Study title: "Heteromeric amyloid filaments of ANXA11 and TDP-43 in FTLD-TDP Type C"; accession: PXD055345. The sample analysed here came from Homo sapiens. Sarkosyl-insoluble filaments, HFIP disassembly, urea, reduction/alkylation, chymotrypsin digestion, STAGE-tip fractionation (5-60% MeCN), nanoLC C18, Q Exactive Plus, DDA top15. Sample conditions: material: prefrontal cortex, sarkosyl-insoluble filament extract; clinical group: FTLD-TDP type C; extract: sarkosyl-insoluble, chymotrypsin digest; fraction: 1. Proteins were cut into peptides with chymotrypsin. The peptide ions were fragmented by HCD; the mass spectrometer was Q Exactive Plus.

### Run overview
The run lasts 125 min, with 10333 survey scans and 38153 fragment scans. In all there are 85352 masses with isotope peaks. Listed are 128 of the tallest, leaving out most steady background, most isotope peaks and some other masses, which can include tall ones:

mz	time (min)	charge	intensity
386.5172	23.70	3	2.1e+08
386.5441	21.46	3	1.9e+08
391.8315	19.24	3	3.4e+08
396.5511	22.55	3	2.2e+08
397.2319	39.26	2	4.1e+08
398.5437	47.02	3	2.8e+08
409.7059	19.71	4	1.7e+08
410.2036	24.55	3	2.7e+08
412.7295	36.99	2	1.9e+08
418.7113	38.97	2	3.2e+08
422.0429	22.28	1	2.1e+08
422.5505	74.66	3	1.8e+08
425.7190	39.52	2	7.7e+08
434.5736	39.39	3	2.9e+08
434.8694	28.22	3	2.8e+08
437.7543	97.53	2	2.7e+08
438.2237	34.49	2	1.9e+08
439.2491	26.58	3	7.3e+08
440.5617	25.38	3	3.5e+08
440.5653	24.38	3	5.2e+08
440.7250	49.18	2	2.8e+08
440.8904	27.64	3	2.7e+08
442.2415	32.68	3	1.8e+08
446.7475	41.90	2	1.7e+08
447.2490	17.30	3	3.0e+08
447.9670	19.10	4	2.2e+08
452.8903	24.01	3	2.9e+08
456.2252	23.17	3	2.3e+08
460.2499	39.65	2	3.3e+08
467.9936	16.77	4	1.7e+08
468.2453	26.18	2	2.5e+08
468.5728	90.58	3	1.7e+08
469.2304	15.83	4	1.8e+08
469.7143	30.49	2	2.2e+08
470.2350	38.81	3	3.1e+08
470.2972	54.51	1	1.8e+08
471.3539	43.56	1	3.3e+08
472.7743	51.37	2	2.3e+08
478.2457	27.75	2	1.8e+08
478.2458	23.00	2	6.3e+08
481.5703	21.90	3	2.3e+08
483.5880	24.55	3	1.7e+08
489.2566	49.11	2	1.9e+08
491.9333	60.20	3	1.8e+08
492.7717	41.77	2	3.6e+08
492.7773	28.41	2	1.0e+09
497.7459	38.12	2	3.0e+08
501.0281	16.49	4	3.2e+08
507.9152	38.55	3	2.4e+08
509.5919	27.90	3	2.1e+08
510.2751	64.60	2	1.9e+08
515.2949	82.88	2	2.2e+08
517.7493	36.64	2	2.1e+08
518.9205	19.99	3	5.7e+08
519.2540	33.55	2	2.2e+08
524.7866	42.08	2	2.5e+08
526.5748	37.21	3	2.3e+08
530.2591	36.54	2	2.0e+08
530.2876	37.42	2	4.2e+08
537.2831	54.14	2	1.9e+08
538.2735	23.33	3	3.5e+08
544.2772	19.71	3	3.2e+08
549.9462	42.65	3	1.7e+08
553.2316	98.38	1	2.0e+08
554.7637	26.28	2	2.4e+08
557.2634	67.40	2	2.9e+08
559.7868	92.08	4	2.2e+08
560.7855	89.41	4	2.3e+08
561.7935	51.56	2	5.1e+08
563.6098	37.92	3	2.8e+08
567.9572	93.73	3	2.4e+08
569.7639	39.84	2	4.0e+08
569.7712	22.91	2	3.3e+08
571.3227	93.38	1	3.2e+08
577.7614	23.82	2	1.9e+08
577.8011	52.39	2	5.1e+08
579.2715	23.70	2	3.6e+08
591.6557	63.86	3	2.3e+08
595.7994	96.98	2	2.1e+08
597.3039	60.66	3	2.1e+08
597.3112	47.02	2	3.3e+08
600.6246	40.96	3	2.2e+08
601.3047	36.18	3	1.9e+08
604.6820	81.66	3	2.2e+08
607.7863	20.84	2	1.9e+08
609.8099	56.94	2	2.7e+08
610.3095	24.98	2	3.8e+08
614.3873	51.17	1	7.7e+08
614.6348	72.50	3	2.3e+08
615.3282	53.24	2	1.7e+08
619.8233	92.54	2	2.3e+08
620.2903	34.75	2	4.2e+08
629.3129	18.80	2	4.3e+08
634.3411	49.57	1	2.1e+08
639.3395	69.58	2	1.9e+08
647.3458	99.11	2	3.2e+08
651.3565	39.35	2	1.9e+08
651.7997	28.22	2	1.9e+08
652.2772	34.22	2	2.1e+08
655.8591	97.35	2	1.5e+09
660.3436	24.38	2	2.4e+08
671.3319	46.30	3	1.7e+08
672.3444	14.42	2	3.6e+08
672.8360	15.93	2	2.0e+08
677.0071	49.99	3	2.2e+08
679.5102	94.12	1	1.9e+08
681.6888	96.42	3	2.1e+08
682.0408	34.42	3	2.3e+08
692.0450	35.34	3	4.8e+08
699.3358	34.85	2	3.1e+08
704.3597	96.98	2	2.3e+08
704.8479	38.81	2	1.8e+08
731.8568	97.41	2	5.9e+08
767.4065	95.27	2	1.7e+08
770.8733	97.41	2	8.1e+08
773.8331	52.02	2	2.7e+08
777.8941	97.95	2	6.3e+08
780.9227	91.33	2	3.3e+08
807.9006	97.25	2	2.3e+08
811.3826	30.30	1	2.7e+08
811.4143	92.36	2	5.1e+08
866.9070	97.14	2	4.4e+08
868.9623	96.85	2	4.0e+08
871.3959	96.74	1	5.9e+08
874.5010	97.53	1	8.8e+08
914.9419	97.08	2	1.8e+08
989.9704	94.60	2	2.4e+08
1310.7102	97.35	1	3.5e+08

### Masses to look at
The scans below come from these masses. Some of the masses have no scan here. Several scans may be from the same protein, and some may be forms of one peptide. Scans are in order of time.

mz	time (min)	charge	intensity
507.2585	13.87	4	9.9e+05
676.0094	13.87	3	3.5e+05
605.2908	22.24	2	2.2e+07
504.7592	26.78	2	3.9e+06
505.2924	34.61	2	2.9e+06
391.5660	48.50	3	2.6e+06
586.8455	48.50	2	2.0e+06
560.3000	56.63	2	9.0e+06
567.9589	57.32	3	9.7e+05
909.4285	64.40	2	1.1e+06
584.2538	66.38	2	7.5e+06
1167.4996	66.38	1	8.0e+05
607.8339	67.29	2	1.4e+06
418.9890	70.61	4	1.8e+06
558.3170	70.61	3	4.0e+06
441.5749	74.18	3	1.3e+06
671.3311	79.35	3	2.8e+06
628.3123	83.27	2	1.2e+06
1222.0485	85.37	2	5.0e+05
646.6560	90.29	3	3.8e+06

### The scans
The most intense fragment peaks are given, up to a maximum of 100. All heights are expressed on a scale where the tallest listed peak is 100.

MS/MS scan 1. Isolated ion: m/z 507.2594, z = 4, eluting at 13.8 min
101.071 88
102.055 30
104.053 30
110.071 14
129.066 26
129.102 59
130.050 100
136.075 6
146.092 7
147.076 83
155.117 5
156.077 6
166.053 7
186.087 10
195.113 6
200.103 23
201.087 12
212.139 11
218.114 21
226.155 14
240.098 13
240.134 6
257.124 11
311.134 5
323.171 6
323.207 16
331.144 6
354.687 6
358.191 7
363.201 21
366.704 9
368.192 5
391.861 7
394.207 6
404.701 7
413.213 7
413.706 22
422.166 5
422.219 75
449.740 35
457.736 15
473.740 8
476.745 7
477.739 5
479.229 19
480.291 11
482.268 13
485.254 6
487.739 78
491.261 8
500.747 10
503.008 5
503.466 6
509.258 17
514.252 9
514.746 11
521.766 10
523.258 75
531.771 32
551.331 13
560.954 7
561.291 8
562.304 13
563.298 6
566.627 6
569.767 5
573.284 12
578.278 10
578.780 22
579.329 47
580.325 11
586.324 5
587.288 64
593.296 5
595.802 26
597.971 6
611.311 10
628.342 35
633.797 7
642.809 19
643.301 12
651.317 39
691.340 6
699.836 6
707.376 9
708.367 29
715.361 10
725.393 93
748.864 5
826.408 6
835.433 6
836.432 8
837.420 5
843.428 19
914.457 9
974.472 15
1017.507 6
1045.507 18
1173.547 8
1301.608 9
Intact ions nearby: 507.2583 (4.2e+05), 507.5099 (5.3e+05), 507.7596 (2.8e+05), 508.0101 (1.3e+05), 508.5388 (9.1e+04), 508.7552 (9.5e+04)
Putative IDs:
1) KARTEEQMAQQPPKGQAQ [99%]
Fragment matches: imm(Q) (101.07), imm(E) (102.06), imm(M) (104.05), y1-H2O+ (129.07), y1-NH3+ (130.05), y1+ (147.08), int(GQ) (186.09), int(PP) (195.11), y2-H2O+ (200.10), y2-NH3+ (201.09), y2+ (218.11), int(PK) (226.16), int(QQ) (257.12), int(QPP) (323.17), int(PPK) (323.21), int(QMA) (331.14), y7-NH3++ (354.69), b6++ (358.19), y7++ (363.20), b10+++ (391.86), b7-H2O++ (413.21), b7-NH3++ (413.71), b7++ (422.22), b8-NH3++ (479.23), b8++ (487.74), y9++ (491.26), b9-H2O++ (514.25), b9-NH3++ (514.75), b9++ (523.26), b15+++ (560.95), b15+++ M+1 (561.29), b10-H2O++ (578.28), b10-NH3++ (578.78), int(PPKGQA) (579.33), b5+ (586.32), b10++ (587.29), y6-NH3+ (611.31), y6+ (628.34), b11-NH3++ (642.81), b11++ (651.32), b12++ (699.84), y7-NH3+ (708.37), y7+ (725.39), b7-NH3+ (826.41), y8-NH3+ (836.43), b7+ (843.43), b8+ (974.47), a9+ (1017.51), b9+ (1045.51)

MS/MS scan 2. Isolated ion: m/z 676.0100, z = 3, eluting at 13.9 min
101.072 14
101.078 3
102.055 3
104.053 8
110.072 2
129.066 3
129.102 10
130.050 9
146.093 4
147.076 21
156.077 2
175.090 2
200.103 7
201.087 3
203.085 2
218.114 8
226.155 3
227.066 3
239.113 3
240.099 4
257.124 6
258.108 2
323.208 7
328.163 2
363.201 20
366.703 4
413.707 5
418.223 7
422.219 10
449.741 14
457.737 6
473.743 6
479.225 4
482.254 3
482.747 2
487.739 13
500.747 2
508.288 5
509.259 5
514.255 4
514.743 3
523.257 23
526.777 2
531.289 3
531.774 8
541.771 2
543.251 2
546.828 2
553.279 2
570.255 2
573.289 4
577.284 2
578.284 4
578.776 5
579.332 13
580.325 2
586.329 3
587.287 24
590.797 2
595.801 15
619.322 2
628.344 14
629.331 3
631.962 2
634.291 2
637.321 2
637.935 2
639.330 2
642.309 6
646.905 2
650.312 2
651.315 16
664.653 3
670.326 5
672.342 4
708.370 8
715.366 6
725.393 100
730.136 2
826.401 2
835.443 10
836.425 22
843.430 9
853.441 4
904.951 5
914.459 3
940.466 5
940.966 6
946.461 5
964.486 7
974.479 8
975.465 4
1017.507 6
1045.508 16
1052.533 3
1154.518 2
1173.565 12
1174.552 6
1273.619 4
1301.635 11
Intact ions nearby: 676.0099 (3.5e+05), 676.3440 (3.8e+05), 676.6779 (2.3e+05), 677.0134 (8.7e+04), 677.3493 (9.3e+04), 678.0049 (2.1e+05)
Same neutral mass as scan 1, in a different charge state and at about the same time. Shared peaks include that scan's b9++, b10++, b11++, y1+, y2+, y6+, y7+ and y7++.
Putative IDs:
1) KARTEEQMAQQPPKGQAQ [99%]
Fragment matches: imm(Q) (101.07), imm(E) (102.06), imm(M) (104.05), y1-H2O+ (129.07), y1-NH3+ (130.05), y1+ (147.08), int(MA-CO) (175.09), y2-H2O+ (200.10), y2-NH3+ (201.09), int(MA) (203.09), y2+ (218.11), int(PK) (226.16), int(EQ-H2O) (240.10), int(QQ) (257.12), int(EQ) (258.11), int(PPK) (323.21), y3-H2O+ (328.16), y7++ (363.20), b7-NH3++ (413.71), b7++ (422.22), b8-NH3++ (479.23), y9-NH3++ (482.75), b8++ (487.74), int(PPKGQ) (508.29), y5-NH3+ (514.26), b9-NH3++ (514.74), b9++ (523.26), y10++ (526.78), y5+ (531.29), b10-H2O++ (578.28), b10-NH3++ (578.78), b5+ (586.33), b10++ (587.29), y6+ (628.34), b11-H2O++ (642.31), b11++ (651.32), precursor-NH3+++ (670.33), y7-NH3+ (708.37), b6+ (715.37), y7+ (725.39), b7-NH3+ (826.40), y8-NH3+ (836.43), b7+ (843.43), y8+ (853.44), b16++ (904.95), b17++ (940.47), b17++ M+1 (940.97), y9-NH3+ (964.49), b8+ (974.48), a9+ (1017.51), b9+ (1045.51), y10+ (1052.53), b10+ (1173.57), b11+ (1301.64)

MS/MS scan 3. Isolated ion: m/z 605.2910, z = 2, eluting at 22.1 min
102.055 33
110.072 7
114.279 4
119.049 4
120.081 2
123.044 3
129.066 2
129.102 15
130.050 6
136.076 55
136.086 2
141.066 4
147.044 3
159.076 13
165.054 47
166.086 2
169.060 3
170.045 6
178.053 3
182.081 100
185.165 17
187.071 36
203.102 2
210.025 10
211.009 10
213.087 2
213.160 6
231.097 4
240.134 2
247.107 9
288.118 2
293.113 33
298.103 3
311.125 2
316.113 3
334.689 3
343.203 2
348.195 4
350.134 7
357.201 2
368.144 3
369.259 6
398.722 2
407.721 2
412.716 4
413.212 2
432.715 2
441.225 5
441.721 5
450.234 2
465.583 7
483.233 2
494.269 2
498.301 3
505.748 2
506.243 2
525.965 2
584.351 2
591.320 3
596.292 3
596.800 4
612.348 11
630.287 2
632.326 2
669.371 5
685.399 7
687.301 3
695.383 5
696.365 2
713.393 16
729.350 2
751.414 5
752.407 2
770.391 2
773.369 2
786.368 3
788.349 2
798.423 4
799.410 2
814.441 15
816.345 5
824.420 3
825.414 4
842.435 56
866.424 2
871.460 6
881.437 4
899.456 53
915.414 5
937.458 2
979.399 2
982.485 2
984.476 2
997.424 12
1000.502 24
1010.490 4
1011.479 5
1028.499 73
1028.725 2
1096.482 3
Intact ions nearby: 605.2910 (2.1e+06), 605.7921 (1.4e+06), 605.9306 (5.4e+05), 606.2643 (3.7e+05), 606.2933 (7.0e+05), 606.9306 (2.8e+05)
Putative IDs:
1) IVRENTEGEY [99%]
Fragment matches: imm(E) (102.06), imm(Y) (136.08), int(EG-CO) (159.08), int(EG-H2O) (169.06), y1+ (182.08), a2+ (185.17), int(EG) (187.07), int(TE-CO) (203.10), int(TE-H2O) (213.09), b2+ (213.16), int(TE) (231.10), int(TEG) (288.12), y2-H2O+ (293.11), int(EGE-H2O) (298.10), y2+ (311.13), int(EGE) (316.11), b6-H2O++ (348.20), y3-H2O+ (350.13), b6++ (357.20), y3+ (368.14), b3+ (369.26), b7-H2O++ (412.72), b7-NH3++ (413.21), b8-H2O++ (441.23), b8-NH3++ (441.72), b8++ (450.23), b4+ (498.30), b9-H2O++ (505.75), b9-NH3++ (506.24), a5+ (584.35), precursor-H2O++ (596.29), b5+ (612.35), a6+ (685.40), b6-H2O+ (695.38), b6-NH3+ (696.37), b6+ (713.39), a7+ (814.44), b7-H2O+ (824.42), b7-NH3+ (825.41), b7+ (842.44), a8+ (871.46), b8-H2O+ (881.44), b8+ (899.46), y8-H2O+ (979.40), y8+ (997.42), a9+ (1000.50), b9-H2O+ (1010.49), b9-NH3+ (1011.48), b9+ (1028.50), y9+ (1096.48)

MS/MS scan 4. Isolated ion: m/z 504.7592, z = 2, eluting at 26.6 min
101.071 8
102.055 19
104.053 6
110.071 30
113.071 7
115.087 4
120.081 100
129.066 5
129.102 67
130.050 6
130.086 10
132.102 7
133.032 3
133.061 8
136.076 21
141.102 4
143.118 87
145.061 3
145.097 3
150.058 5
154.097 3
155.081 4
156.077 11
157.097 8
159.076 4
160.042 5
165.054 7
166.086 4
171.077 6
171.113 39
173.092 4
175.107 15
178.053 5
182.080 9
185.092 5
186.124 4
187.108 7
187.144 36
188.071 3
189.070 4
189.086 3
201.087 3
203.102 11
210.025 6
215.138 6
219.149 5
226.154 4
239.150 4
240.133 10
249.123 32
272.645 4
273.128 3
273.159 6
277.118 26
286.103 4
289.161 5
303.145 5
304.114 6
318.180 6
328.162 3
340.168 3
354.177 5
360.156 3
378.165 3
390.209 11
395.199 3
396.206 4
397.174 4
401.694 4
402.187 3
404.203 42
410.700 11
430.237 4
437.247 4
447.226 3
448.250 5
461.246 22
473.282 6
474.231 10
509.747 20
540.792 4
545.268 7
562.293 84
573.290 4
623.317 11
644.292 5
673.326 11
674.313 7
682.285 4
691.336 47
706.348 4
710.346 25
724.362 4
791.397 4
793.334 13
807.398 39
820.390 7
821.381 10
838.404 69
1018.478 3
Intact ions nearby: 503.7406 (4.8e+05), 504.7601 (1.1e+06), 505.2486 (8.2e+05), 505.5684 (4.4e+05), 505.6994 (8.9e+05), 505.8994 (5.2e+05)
Putative IDs:
1) AVFETATRN [99%]
Fragment matches: imm(E) (102.06), imm(F) (120.08), y1+ (133.06), a2+ (143.12), int(TA-CO) (145.10), int(TA-H2O) (155.08), b2+ (171.11), int(TA) (173.09), int(FE-CO) (249.12), y5-H2O++ (272.65), int(FE) (277.12), y2+ (289.16), b3+ (318.18), int(FET-H2O) (360.16), int(FET) (378.17), y3+ (390.21), y7-H2O++ (410.70), int(TATR) (430.24), b4+ (447.23), y4+ (461.25), y5-NH3+ (545.27), y5+ (562.29), y6-H2O+ (673.33), y6-NH3+ (674.31), y6+ (691.34), y7-H2O+ (820.39), y7-NH3+ (821.38), y7+ (838.40)

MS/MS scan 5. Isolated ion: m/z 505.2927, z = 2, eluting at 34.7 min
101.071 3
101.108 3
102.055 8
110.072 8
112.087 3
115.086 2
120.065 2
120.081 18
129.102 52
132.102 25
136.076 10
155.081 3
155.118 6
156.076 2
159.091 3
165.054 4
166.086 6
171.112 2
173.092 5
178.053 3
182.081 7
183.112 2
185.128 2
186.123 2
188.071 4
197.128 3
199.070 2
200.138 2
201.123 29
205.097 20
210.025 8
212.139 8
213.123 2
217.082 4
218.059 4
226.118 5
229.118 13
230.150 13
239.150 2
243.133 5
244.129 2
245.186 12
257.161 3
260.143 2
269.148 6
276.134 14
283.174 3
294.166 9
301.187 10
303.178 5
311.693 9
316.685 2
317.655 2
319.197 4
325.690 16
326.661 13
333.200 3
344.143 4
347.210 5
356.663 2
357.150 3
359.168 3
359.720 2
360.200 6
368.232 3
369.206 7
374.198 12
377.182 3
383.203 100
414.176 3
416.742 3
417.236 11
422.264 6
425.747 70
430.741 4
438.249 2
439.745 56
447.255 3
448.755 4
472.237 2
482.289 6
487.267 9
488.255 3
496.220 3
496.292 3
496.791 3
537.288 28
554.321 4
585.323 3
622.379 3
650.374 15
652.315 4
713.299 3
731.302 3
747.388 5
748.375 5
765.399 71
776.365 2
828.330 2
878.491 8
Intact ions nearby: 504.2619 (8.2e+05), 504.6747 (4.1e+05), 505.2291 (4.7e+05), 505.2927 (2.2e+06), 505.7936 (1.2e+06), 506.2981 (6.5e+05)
Putative IDs:
1) RHKDIDIL [99%]
Fragment matches: imm(K) (101.11), imm(H) (110.07), imm(R-NH3) (112.09), y1+ (132.10), int(DI-CO) (201.12), int(DI) (229.12), int(KD) (244.13), y2+ (245.19), b4-H2O++ (260.14), b4++ (269.15), b2+ (294.17), b5-H2O++ (316.69), b5++ (325.69), int(DID) (344.14), b6-H2O++ (374.20), b6++ (383.20), b3+ (422.26), b7-H2O++ (430.74), b7++ (439.75), int(KDID) (472.24), precursor-H2O++ (496.29), precursor-H2O++ M+1 (496.79), b4+ (537.29), a5+ (622.38), b5+ (650.37), b6-H2O+ (747.39), b6-NH3+ (748.38), b6+ (765.40), b7+ (878.49)

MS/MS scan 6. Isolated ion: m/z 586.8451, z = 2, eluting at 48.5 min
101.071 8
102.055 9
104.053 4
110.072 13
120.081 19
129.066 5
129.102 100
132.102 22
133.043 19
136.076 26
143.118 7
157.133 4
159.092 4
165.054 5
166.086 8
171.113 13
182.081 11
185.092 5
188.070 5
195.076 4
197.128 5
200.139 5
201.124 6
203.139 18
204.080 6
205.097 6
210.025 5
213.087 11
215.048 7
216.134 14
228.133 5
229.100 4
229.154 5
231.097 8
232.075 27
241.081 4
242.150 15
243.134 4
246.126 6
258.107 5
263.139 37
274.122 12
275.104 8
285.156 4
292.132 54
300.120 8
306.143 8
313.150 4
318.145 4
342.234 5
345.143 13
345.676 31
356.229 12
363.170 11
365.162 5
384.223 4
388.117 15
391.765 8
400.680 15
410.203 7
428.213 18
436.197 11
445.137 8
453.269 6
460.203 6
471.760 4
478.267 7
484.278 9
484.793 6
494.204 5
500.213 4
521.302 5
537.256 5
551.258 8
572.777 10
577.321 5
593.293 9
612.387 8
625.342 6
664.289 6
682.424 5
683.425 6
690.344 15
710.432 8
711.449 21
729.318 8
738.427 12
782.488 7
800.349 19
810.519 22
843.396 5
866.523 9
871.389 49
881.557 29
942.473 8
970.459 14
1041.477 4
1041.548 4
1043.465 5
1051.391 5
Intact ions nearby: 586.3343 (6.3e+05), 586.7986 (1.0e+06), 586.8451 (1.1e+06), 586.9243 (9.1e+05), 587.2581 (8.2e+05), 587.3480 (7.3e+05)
Putative IDs:
1) KAKGVQVVAC[Carbamidomethyl]L [99%]
Fragment matches: imm(Q) (101.07), y1+ (132.10), imm(C(cam)) (133.04), b2+ (200.14), y2-H2O+ (274.12), y2+ (292.13), b7++ (356.23), y3+ (363.17), b10++ (521.30), b6+ (612.39), b7+ (711.45), b8+ (810.52), b9+ (881.56)

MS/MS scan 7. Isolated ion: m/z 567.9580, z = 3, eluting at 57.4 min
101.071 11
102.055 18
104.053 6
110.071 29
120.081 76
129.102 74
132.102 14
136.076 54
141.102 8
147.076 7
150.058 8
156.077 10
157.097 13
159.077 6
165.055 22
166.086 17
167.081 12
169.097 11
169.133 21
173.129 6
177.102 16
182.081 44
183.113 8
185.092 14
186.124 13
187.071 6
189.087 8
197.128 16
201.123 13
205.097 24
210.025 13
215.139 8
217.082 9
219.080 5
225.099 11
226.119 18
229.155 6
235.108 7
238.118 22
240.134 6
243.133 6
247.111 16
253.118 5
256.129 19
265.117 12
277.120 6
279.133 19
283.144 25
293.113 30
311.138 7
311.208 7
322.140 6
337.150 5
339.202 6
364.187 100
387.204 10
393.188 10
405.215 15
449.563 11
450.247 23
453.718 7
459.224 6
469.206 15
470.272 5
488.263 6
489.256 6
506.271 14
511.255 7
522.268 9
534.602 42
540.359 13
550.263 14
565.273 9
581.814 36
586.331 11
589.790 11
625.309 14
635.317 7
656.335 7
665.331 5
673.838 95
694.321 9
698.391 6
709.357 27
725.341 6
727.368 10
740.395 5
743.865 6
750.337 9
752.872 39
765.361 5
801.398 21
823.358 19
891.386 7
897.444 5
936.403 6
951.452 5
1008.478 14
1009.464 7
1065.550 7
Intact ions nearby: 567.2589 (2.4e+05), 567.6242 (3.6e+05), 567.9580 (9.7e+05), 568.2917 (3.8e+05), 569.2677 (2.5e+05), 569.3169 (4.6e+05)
Putative IDs:
1) VPSAPAGLGKEEDAGRF as its M+1 isotope [99%]
Fragment matches: imm(E) (102.06), imm(F) (120.08), y1+ (166.09), a2+ (169.13), b2+ (197.13), int(PAG) (226.12), int(PSA-H2O) (238.12), int(APA) (240.13), int(PSA) (256.13), int(PAGL) (339.20), y4+ (450.25), y16+++ (534.60), y5+ (565.27), y11++ (589.79), y12++ (625.31), y13-NH3++ (665.33), y13++ (673.84), y6+ (694.32), y14++ (709.36), y15-H2O++ (743.87), y15++ (752.87), y16++ (801.40), y7+ (823.36), y8+ (951.45), y9+ (1008.48)

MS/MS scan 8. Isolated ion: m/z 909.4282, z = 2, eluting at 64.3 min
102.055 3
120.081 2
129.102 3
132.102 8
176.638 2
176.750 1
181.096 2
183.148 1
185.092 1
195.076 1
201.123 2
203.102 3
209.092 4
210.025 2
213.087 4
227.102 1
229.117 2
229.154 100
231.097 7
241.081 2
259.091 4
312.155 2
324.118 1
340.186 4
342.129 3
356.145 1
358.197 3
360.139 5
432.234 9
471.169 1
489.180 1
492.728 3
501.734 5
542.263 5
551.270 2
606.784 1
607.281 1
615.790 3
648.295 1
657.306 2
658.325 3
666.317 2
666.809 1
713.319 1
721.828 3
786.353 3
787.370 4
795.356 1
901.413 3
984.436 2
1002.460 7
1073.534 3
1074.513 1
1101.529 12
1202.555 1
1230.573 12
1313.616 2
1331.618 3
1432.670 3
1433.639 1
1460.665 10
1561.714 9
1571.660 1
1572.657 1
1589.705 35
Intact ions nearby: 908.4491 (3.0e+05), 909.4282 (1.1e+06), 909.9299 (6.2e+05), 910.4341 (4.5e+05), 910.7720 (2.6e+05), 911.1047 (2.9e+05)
Putative IDs:
1) RFQPEENTVETEEPL [99%]
Fragment matches: imm(E) (102.06), imm(F) (120.08), y1+ (132.10), int(TV) (201.12), int(ET-CO) (203.10), int(PE-H2O) (209.09), int(ET-H2O) (213.09), int(PE) (227.10), int(VE) (229.12), y2+ (229.15), int(ET) (231.10), int(EE-H2O) (241.08), int(EE) (259.09), y3-H2O+ (340.19), int(ETE-H2O) (342.13), int(PEE) (356.15), y3+ (358.20), int(ETE) (360.14), b3+ (432.23), int(ETEE) (489.18), b8-H2O++ (492.73), b8++ (501.73), b9-H2O++ (542.26), b9++ (551.27), b10-H2O++ (606.78), b10-NH3++ (607.28), b10++ (615.79), b11-H2O++ (657.31), b5+ (658.33), b11++ (666.32), b12-H2O++ (721.83), b13-H2O++ (786.35), b6+ (787.37), b13++ (795.36), b7+ (901.41), b8+ (1002.46), a9+ (1073.53), b9+ (1101.53), b10+ (1230.57), b11-H2O+ (1313.62), b11+ (1331.62), a12+ (1432.67), b12+ (1460.67), a13+ (1561.71), b13+ (1589.71)

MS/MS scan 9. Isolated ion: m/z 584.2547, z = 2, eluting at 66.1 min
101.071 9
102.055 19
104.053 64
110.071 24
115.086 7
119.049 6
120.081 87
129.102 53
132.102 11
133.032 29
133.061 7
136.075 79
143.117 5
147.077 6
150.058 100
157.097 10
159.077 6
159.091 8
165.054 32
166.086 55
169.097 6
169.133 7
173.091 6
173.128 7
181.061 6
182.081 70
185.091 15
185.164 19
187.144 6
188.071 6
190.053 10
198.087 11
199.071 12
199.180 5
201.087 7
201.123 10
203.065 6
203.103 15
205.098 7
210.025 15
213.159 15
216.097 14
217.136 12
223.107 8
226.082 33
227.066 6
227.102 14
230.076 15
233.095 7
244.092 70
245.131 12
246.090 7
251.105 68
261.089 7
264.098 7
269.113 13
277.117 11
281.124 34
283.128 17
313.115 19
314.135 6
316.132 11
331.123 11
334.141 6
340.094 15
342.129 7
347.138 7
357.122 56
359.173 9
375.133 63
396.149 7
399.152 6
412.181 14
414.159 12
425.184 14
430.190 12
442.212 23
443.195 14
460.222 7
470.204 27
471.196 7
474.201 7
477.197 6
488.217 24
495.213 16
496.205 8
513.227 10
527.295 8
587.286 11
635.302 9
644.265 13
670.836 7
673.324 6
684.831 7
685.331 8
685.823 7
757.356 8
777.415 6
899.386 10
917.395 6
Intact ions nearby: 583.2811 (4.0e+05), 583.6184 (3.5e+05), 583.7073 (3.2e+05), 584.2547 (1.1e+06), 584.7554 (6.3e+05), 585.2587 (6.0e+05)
Putative IDs:
1) ENMIVDNTTM [99%]
Fragment matches: a1+ (102.06), imm(M) (104.05), y1+ (150.06), a2+ (216.10), b2-H2O+ (226.08), b2-NH3+ (227.07), y2-H2O+ (233.10), b2+ (244.09), y2+ (251.11), int(DNT-H2O) (313.12), int(DNT) (331.12), y3-H2O+ (334.14), a3+ (347.14), b3-H2O+ (357.12), int(NMI) (359.17), b3+ (375.13), int(VDNT) (430.19), a4+ (460.22), b4-H2O+ (470.20), b4+ (488.22), b5+ (587.29), b8-H2O+ (899.39), b8+ (917.40)

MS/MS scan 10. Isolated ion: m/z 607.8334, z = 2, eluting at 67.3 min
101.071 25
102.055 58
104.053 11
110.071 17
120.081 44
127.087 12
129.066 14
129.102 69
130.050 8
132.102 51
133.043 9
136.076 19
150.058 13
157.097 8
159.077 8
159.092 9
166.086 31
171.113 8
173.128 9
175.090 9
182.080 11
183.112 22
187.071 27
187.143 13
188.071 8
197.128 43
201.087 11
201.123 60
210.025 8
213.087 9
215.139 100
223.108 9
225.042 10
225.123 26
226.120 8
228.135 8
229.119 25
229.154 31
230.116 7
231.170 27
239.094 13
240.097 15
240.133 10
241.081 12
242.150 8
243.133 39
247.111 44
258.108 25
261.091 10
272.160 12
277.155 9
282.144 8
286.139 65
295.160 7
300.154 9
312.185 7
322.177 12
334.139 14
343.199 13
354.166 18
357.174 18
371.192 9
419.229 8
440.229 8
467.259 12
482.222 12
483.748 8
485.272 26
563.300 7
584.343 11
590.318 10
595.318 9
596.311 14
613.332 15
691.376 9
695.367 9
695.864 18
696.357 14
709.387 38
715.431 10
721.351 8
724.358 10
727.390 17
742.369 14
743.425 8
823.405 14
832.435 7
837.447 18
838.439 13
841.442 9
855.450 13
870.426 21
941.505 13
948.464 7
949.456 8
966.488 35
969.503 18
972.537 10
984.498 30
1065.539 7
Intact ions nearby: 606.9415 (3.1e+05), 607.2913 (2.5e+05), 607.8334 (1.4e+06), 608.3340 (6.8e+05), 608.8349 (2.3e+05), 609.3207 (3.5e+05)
Putative IDs:
1) ELEQKVQEVL [99%]
Fragment matches: imm(Q) (101.07), a1+ (102.06), y1+ (132.10), a2+ (215.14), b2-H2O+ (225.12), y2+ (231.17), b2+ (243.13), b3-H2O+ (354.17), int(VQE) (357.17), int(LEQ) (371.19), b7-H2O++ (419.23), b4-H2O+ (482.22), b8-H2O++ (483.75), int(EQKV) (485.27), b6-H2O+ (709.39), y6+ (715.43), b6+ (727.39), b7-H2O+ (837.45), b7-NH3+ (838.44), b7+ (855.45), b8-H2O+ (966.49), y8+ (972.54), b8+ (984.50)

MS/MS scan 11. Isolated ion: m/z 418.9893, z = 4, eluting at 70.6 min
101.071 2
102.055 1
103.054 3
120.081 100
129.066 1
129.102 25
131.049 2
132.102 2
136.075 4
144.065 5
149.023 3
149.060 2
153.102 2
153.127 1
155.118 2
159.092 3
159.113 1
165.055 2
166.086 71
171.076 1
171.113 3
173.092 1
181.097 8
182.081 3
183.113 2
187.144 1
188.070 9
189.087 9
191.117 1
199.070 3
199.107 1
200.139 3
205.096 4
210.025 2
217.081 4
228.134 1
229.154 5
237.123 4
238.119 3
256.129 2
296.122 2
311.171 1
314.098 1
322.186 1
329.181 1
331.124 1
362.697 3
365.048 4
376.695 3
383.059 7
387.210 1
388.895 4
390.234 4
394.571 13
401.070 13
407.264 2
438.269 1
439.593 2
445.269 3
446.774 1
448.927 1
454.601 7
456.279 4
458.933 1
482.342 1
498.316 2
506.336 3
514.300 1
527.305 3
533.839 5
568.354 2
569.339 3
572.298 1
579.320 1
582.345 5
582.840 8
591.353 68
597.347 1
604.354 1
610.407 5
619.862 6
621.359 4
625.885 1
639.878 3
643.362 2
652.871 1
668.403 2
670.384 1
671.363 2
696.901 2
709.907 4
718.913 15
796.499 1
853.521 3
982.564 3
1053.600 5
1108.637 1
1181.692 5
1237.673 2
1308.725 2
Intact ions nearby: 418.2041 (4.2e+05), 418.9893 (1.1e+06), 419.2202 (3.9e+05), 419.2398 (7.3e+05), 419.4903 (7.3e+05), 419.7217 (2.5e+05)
Putative IDs:
1) KAEGKVRLLADPTGAF [99%]
Fragment matches: int(GA-CO) (101.07), imm(E) (102.06), imm(F) (120.08), int(GA) (129.07), y1+ (166.09), int(PT-CO) (171.11), int(PT-H2O) (181.10), b2-NH3+ (183.11), int(PT) (199.11), b2+ (200.14), y2+ (237.12), int(PTG-H2O) (238.12), int(PTG) (256.13), b3-H2O+ (311.17), b3+ (329.18), b11+++ (394.57), y13+++ (448.93), int(VRLL) (482.34), b9++ (498.32), b5+ (514.30), b10++ (533.84), b11-H2O++ (582.35), b11-NH3++ (582.84), b11++ (591.35), b12++ (639.88), b14-H2O++ (709.91), b14++ (718.91), b11+ (1181.69)

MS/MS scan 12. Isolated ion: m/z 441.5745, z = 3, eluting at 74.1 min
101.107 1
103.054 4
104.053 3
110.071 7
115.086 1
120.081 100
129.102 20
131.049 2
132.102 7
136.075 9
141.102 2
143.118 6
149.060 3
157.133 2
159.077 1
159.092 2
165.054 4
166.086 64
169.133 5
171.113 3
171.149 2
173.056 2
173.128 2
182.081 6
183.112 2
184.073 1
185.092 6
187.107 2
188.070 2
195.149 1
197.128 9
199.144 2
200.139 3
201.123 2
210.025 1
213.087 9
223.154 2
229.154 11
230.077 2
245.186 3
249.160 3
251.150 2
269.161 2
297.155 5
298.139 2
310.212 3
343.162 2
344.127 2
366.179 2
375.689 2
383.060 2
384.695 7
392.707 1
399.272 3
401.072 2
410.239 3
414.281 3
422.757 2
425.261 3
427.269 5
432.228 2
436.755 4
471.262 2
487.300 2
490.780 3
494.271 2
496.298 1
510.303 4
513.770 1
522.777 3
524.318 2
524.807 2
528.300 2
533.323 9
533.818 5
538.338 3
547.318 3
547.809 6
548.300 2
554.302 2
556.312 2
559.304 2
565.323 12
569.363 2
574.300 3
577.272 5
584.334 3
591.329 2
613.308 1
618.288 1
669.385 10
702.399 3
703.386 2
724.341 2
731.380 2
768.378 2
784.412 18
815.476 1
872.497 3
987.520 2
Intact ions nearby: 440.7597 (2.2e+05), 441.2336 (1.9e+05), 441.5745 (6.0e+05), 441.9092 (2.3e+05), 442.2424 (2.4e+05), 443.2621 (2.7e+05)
Putative IDs:
1) KANIM[Oxidation]KLGDGLF [99%]
Fragment matches: a1+ (101.11), imm(M) (104.05), imm(F) (120.08), int(LG-CO) (143.12), y1+ (166.09), int(LG) (171.11), int(GD) (173.06), b2-NH3+ (183.11), b2+ (200.14), int(GDG) (230.08), b3-NH3+ (297.16), int(LGDG) (343.16), a4+ (399.27), b4-NH3+ (410.24), b4+ (427.27), b8++ (436.76), b9++ (494.27), b5-CH4SO+ (510.30), b10-H2O++ (513.77), b10++ (522.78), b5+ (574.30), b6+ (702.40), b7+ (815.48), b8+ (872.50), b9+ (987.52)

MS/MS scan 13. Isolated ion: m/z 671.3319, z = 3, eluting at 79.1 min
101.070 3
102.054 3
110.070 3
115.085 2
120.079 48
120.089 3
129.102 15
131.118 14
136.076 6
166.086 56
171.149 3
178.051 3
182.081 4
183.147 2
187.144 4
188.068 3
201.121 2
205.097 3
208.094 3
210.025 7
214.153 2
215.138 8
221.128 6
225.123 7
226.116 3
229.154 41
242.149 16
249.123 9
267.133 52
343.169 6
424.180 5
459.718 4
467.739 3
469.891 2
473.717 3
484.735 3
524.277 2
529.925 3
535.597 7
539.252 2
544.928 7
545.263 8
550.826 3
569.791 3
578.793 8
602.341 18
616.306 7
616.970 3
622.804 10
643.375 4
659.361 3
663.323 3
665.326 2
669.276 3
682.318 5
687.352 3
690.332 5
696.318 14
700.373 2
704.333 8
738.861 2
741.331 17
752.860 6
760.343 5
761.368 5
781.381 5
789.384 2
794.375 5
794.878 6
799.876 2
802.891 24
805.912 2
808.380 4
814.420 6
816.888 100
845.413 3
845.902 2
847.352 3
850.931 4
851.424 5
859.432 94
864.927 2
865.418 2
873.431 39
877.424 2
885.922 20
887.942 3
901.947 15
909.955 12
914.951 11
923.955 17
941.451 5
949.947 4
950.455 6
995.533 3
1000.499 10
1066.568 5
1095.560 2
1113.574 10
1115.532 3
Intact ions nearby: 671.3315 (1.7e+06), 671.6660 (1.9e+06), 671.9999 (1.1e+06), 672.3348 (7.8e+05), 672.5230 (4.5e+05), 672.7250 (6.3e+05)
Putative IDs:
1) LQC[Carbamidomethyl]C[Carbamidomethyl]REVAARYPQITF [99%]
Fragment matches: imm(Q) (101.07), imm(E) (102.05), imm(F) (120.08), imm(Y) (136.08), y1+ (166.09), int(IT-CO) (187.14), a2+ (214.15), int(IT) (215.14), b2-NH3+ (225.12), int(PQ) (226.12), b2+ (242.15), y2-H2O+ (249.12), y2+ (267.13), b6++ (424.18), b7++ (473.72), b10++ (622.80), precursor-H2O+++ (665.33), b11++ (704.33), b12++ (752.86), y13++ (805.91), b13-NH3++ (808.38), b13++ (816.89), b6+ (847.35), b14++ (873.43), y14++ (885.92), b15-H2O++ (914.95), b15++ (923.96), y15++ (949.95), y15++ M+1 (950.46), y8+ (995.53), y9+ (1066.57)

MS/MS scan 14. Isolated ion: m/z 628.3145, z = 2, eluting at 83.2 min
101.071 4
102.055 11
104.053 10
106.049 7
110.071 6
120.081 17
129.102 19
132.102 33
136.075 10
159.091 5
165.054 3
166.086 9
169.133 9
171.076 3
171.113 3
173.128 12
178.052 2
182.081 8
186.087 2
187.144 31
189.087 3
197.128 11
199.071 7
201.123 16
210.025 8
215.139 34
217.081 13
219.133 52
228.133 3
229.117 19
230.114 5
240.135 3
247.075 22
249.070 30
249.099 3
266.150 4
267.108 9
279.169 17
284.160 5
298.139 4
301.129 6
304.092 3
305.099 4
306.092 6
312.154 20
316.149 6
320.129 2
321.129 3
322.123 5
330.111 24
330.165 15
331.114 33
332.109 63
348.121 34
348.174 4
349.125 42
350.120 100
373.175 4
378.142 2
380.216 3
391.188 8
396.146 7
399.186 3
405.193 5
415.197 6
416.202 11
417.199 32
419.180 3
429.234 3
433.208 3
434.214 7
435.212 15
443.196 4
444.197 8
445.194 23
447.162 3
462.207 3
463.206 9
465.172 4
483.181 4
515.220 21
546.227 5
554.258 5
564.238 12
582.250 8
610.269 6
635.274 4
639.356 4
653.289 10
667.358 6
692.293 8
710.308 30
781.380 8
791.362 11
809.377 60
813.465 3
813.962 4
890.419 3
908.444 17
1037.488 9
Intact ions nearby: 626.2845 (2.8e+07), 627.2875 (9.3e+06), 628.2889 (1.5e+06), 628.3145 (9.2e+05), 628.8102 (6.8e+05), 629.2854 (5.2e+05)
Putative IDs:
1) EHESVAGVVESL [90%]
Fragment matches: a1+ (102.06), imm(H) (110.07), y1+ (132.10), y2-H2O+ (201.12), y2+ (219.13), int(VAG) (228.13), b2-H2O+ (249.10), b2+ (267.11), int(ESV-H2O) (298.14), int(ESV) (316.15), y3-H2O+ (330.17), y3+ (348.17), b3-H2O+ (378.14), b8++ (405.19), y4-H2O+ (429.23), b4-H2O+ (465.17), b4+ (483.18), a5+ (554.26), b5-H2O+ (564.24), b5+ (582.25), b6-H2O+ (635.27), b6+ (653.29), b7-H2O+ (692.29), b7+ (710.31), a8+ (781.38), b8-H2O+ (791.36), b8+ (809.38), b9+ (908.44), b10+ (1037.49)

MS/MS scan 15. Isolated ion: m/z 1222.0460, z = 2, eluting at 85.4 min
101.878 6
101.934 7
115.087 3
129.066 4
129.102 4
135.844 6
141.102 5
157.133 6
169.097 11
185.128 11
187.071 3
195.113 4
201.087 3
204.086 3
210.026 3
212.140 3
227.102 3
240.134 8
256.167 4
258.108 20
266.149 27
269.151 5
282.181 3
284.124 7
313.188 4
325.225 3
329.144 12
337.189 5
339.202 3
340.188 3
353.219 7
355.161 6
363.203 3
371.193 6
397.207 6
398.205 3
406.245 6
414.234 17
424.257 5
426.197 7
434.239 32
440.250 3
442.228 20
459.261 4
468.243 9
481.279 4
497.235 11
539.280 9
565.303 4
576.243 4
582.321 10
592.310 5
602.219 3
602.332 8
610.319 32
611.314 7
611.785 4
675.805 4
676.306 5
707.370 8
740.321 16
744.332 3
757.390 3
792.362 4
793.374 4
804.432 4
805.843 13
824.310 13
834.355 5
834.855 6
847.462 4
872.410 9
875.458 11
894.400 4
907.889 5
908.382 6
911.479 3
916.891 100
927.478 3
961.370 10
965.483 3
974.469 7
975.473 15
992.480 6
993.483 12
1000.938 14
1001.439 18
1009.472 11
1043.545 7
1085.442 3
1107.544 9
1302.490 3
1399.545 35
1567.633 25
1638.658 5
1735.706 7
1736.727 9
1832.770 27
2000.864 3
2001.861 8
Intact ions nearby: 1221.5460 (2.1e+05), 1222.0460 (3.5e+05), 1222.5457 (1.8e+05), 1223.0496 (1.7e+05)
Putative IDs: not identified

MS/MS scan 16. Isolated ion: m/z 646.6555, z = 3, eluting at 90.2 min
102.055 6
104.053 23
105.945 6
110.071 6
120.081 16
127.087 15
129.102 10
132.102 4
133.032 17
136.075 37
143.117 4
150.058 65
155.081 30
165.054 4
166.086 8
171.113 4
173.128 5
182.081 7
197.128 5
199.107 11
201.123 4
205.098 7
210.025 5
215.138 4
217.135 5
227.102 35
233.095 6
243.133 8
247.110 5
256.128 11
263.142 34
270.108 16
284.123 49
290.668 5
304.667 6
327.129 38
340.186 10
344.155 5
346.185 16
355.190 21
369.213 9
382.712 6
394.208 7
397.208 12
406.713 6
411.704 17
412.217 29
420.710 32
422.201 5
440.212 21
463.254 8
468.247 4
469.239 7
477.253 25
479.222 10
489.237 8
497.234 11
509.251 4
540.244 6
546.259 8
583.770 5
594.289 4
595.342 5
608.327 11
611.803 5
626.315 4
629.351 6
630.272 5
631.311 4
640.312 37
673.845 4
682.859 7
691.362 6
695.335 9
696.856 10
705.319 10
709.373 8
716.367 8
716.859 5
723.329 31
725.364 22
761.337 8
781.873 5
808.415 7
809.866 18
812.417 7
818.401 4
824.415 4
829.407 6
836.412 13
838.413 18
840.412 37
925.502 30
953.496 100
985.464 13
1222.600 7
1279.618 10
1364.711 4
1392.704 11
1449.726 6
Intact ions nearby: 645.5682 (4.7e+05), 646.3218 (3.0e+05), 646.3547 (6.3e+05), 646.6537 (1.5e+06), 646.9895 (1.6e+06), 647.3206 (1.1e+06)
Putative IDs:
1) GGRHTVTMIPGDGIGPELM [99%]
Fragment matches: imm(E) (102.06), imm(M) (104.05), imm(H) (110.07), int(PG-CO) (127.09), int(GI-CO) (143.12), y1+ (150.06), int(PG) (155.08), int(GI) (171.11), int(TV-CO) (173.13), int(PE-CO) (199.11), int(TV) (201.12), int(EL-CO) (215.14), int(PE) (227.10), int(TM) (233.10), int(EL) (243.13), y2+ (263.14), int(PGD) (270.11), int(GPE) (284.12), b6++ (304.67), int(PGDG) (327.13), int(PEL) (340.19), b7-H2O++ (346.19), b7++ (355.19), int(IGPE) (397.21), b8-H2O++ (411.70), b8++ (420.71), int(PGDGI) (440.21), b9-H2O++ (468.25), b9++ (477.25), y4+ (489.24), int(PGDGIG) (497.23), y5+ (546.26), b6+ (608.33), b12++ (611.80), b13-H2O++ (631.31), b13++ (640.31), b7-H2O+ (691.36), b14++ (696.86), b7+ (709.37), y7+ (716.37), b15-NH3++ (716.86), b15++ (725.36), a8+ (812.42), b17-H2O++ (829.41), b17++ (838.41), b8+ (840.41), a9+ (925.50), b9+ (953.50), y10+ (985.46), b12+ (1222.60), b13+ (1279.62), a14+ (1364.71), b14+ (1392.70), b15+ (1449.73)

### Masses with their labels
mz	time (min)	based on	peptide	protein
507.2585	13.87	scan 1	KARTEEQMAQQPPKGQAQ	GRAMD4
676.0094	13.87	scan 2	KARTEEQMAQQPPKGQAQ	GRAMD4
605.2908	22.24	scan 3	IVRENTEGEY	IDH3G
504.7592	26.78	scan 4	AVFETATRN	IDH3G
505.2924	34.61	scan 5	RHKDIDIL	IDH3G
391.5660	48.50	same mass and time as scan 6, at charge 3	KAKGVQVVAC[Carbamidomethyl]L	PRDX5
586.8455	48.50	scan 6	KAKGVQVVAC[Carbamidomethyl]L	PRDX5
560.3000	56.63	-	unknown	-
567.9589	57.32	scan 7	VPSAPAGLGKEEDAGRF as its M+1 isotope	GRAMD4
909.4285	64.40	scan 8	RFQPEENTVETEEPL	GRAMD4
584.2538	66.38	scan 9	ENMIVDNTTM	IDH3G
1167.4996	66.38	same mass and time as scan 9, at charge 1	ENMIVDNTTM	IDH3G
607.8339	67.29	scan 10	ELEQKVQEVL	GRAMD4
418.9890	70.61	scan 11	KAEGKVRLLADPTGAF	PRDX5
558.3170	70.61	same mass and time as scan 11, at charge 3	KAEGKVRLLADPTGAF	PRDX5
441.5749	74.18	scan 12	KANIM[Oxidation]KLGDGLF	IDH3G (or a close relative)
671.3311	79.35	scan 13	LQC[Carbamidomethyl]C[Carbamidomethyl]REVAARYPQITF	IDH3G
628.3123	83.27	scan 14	EHESVAGVVESL	IDH3G
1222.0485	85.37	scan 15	unknown	-
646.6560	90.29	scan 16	GGRHTVTMIPGDGIGPELM	IDH3G

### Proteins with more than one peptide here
- Scans 1, 2, 7, 8 and 10: 4 peptides of GRAM domain-containing protein 4 (GRAMD4, Q6IC98). These scans cover residues 123-150, 182-196 and 423-439 of its 578 residues.
- Scans 3, 4, 5, 9, 12, 13, 14 and 16: 8 peptides of Isocitrate dehydrogenase [NAD] subunit gamma, mitochondrial (IDH3G, P51553). These scans cover residues 52-70, 157-174, 178-189, 221-258 and 304-312 of its 393 residues. 1 of the peptides could also come from a close relative.
- Scans 6 and 11: 2 peptides of Peroxiredoxin-5, mitochondrial (PRDX5, P30044). These scans cover residues 116-126 and 142-157 of its 214 residues.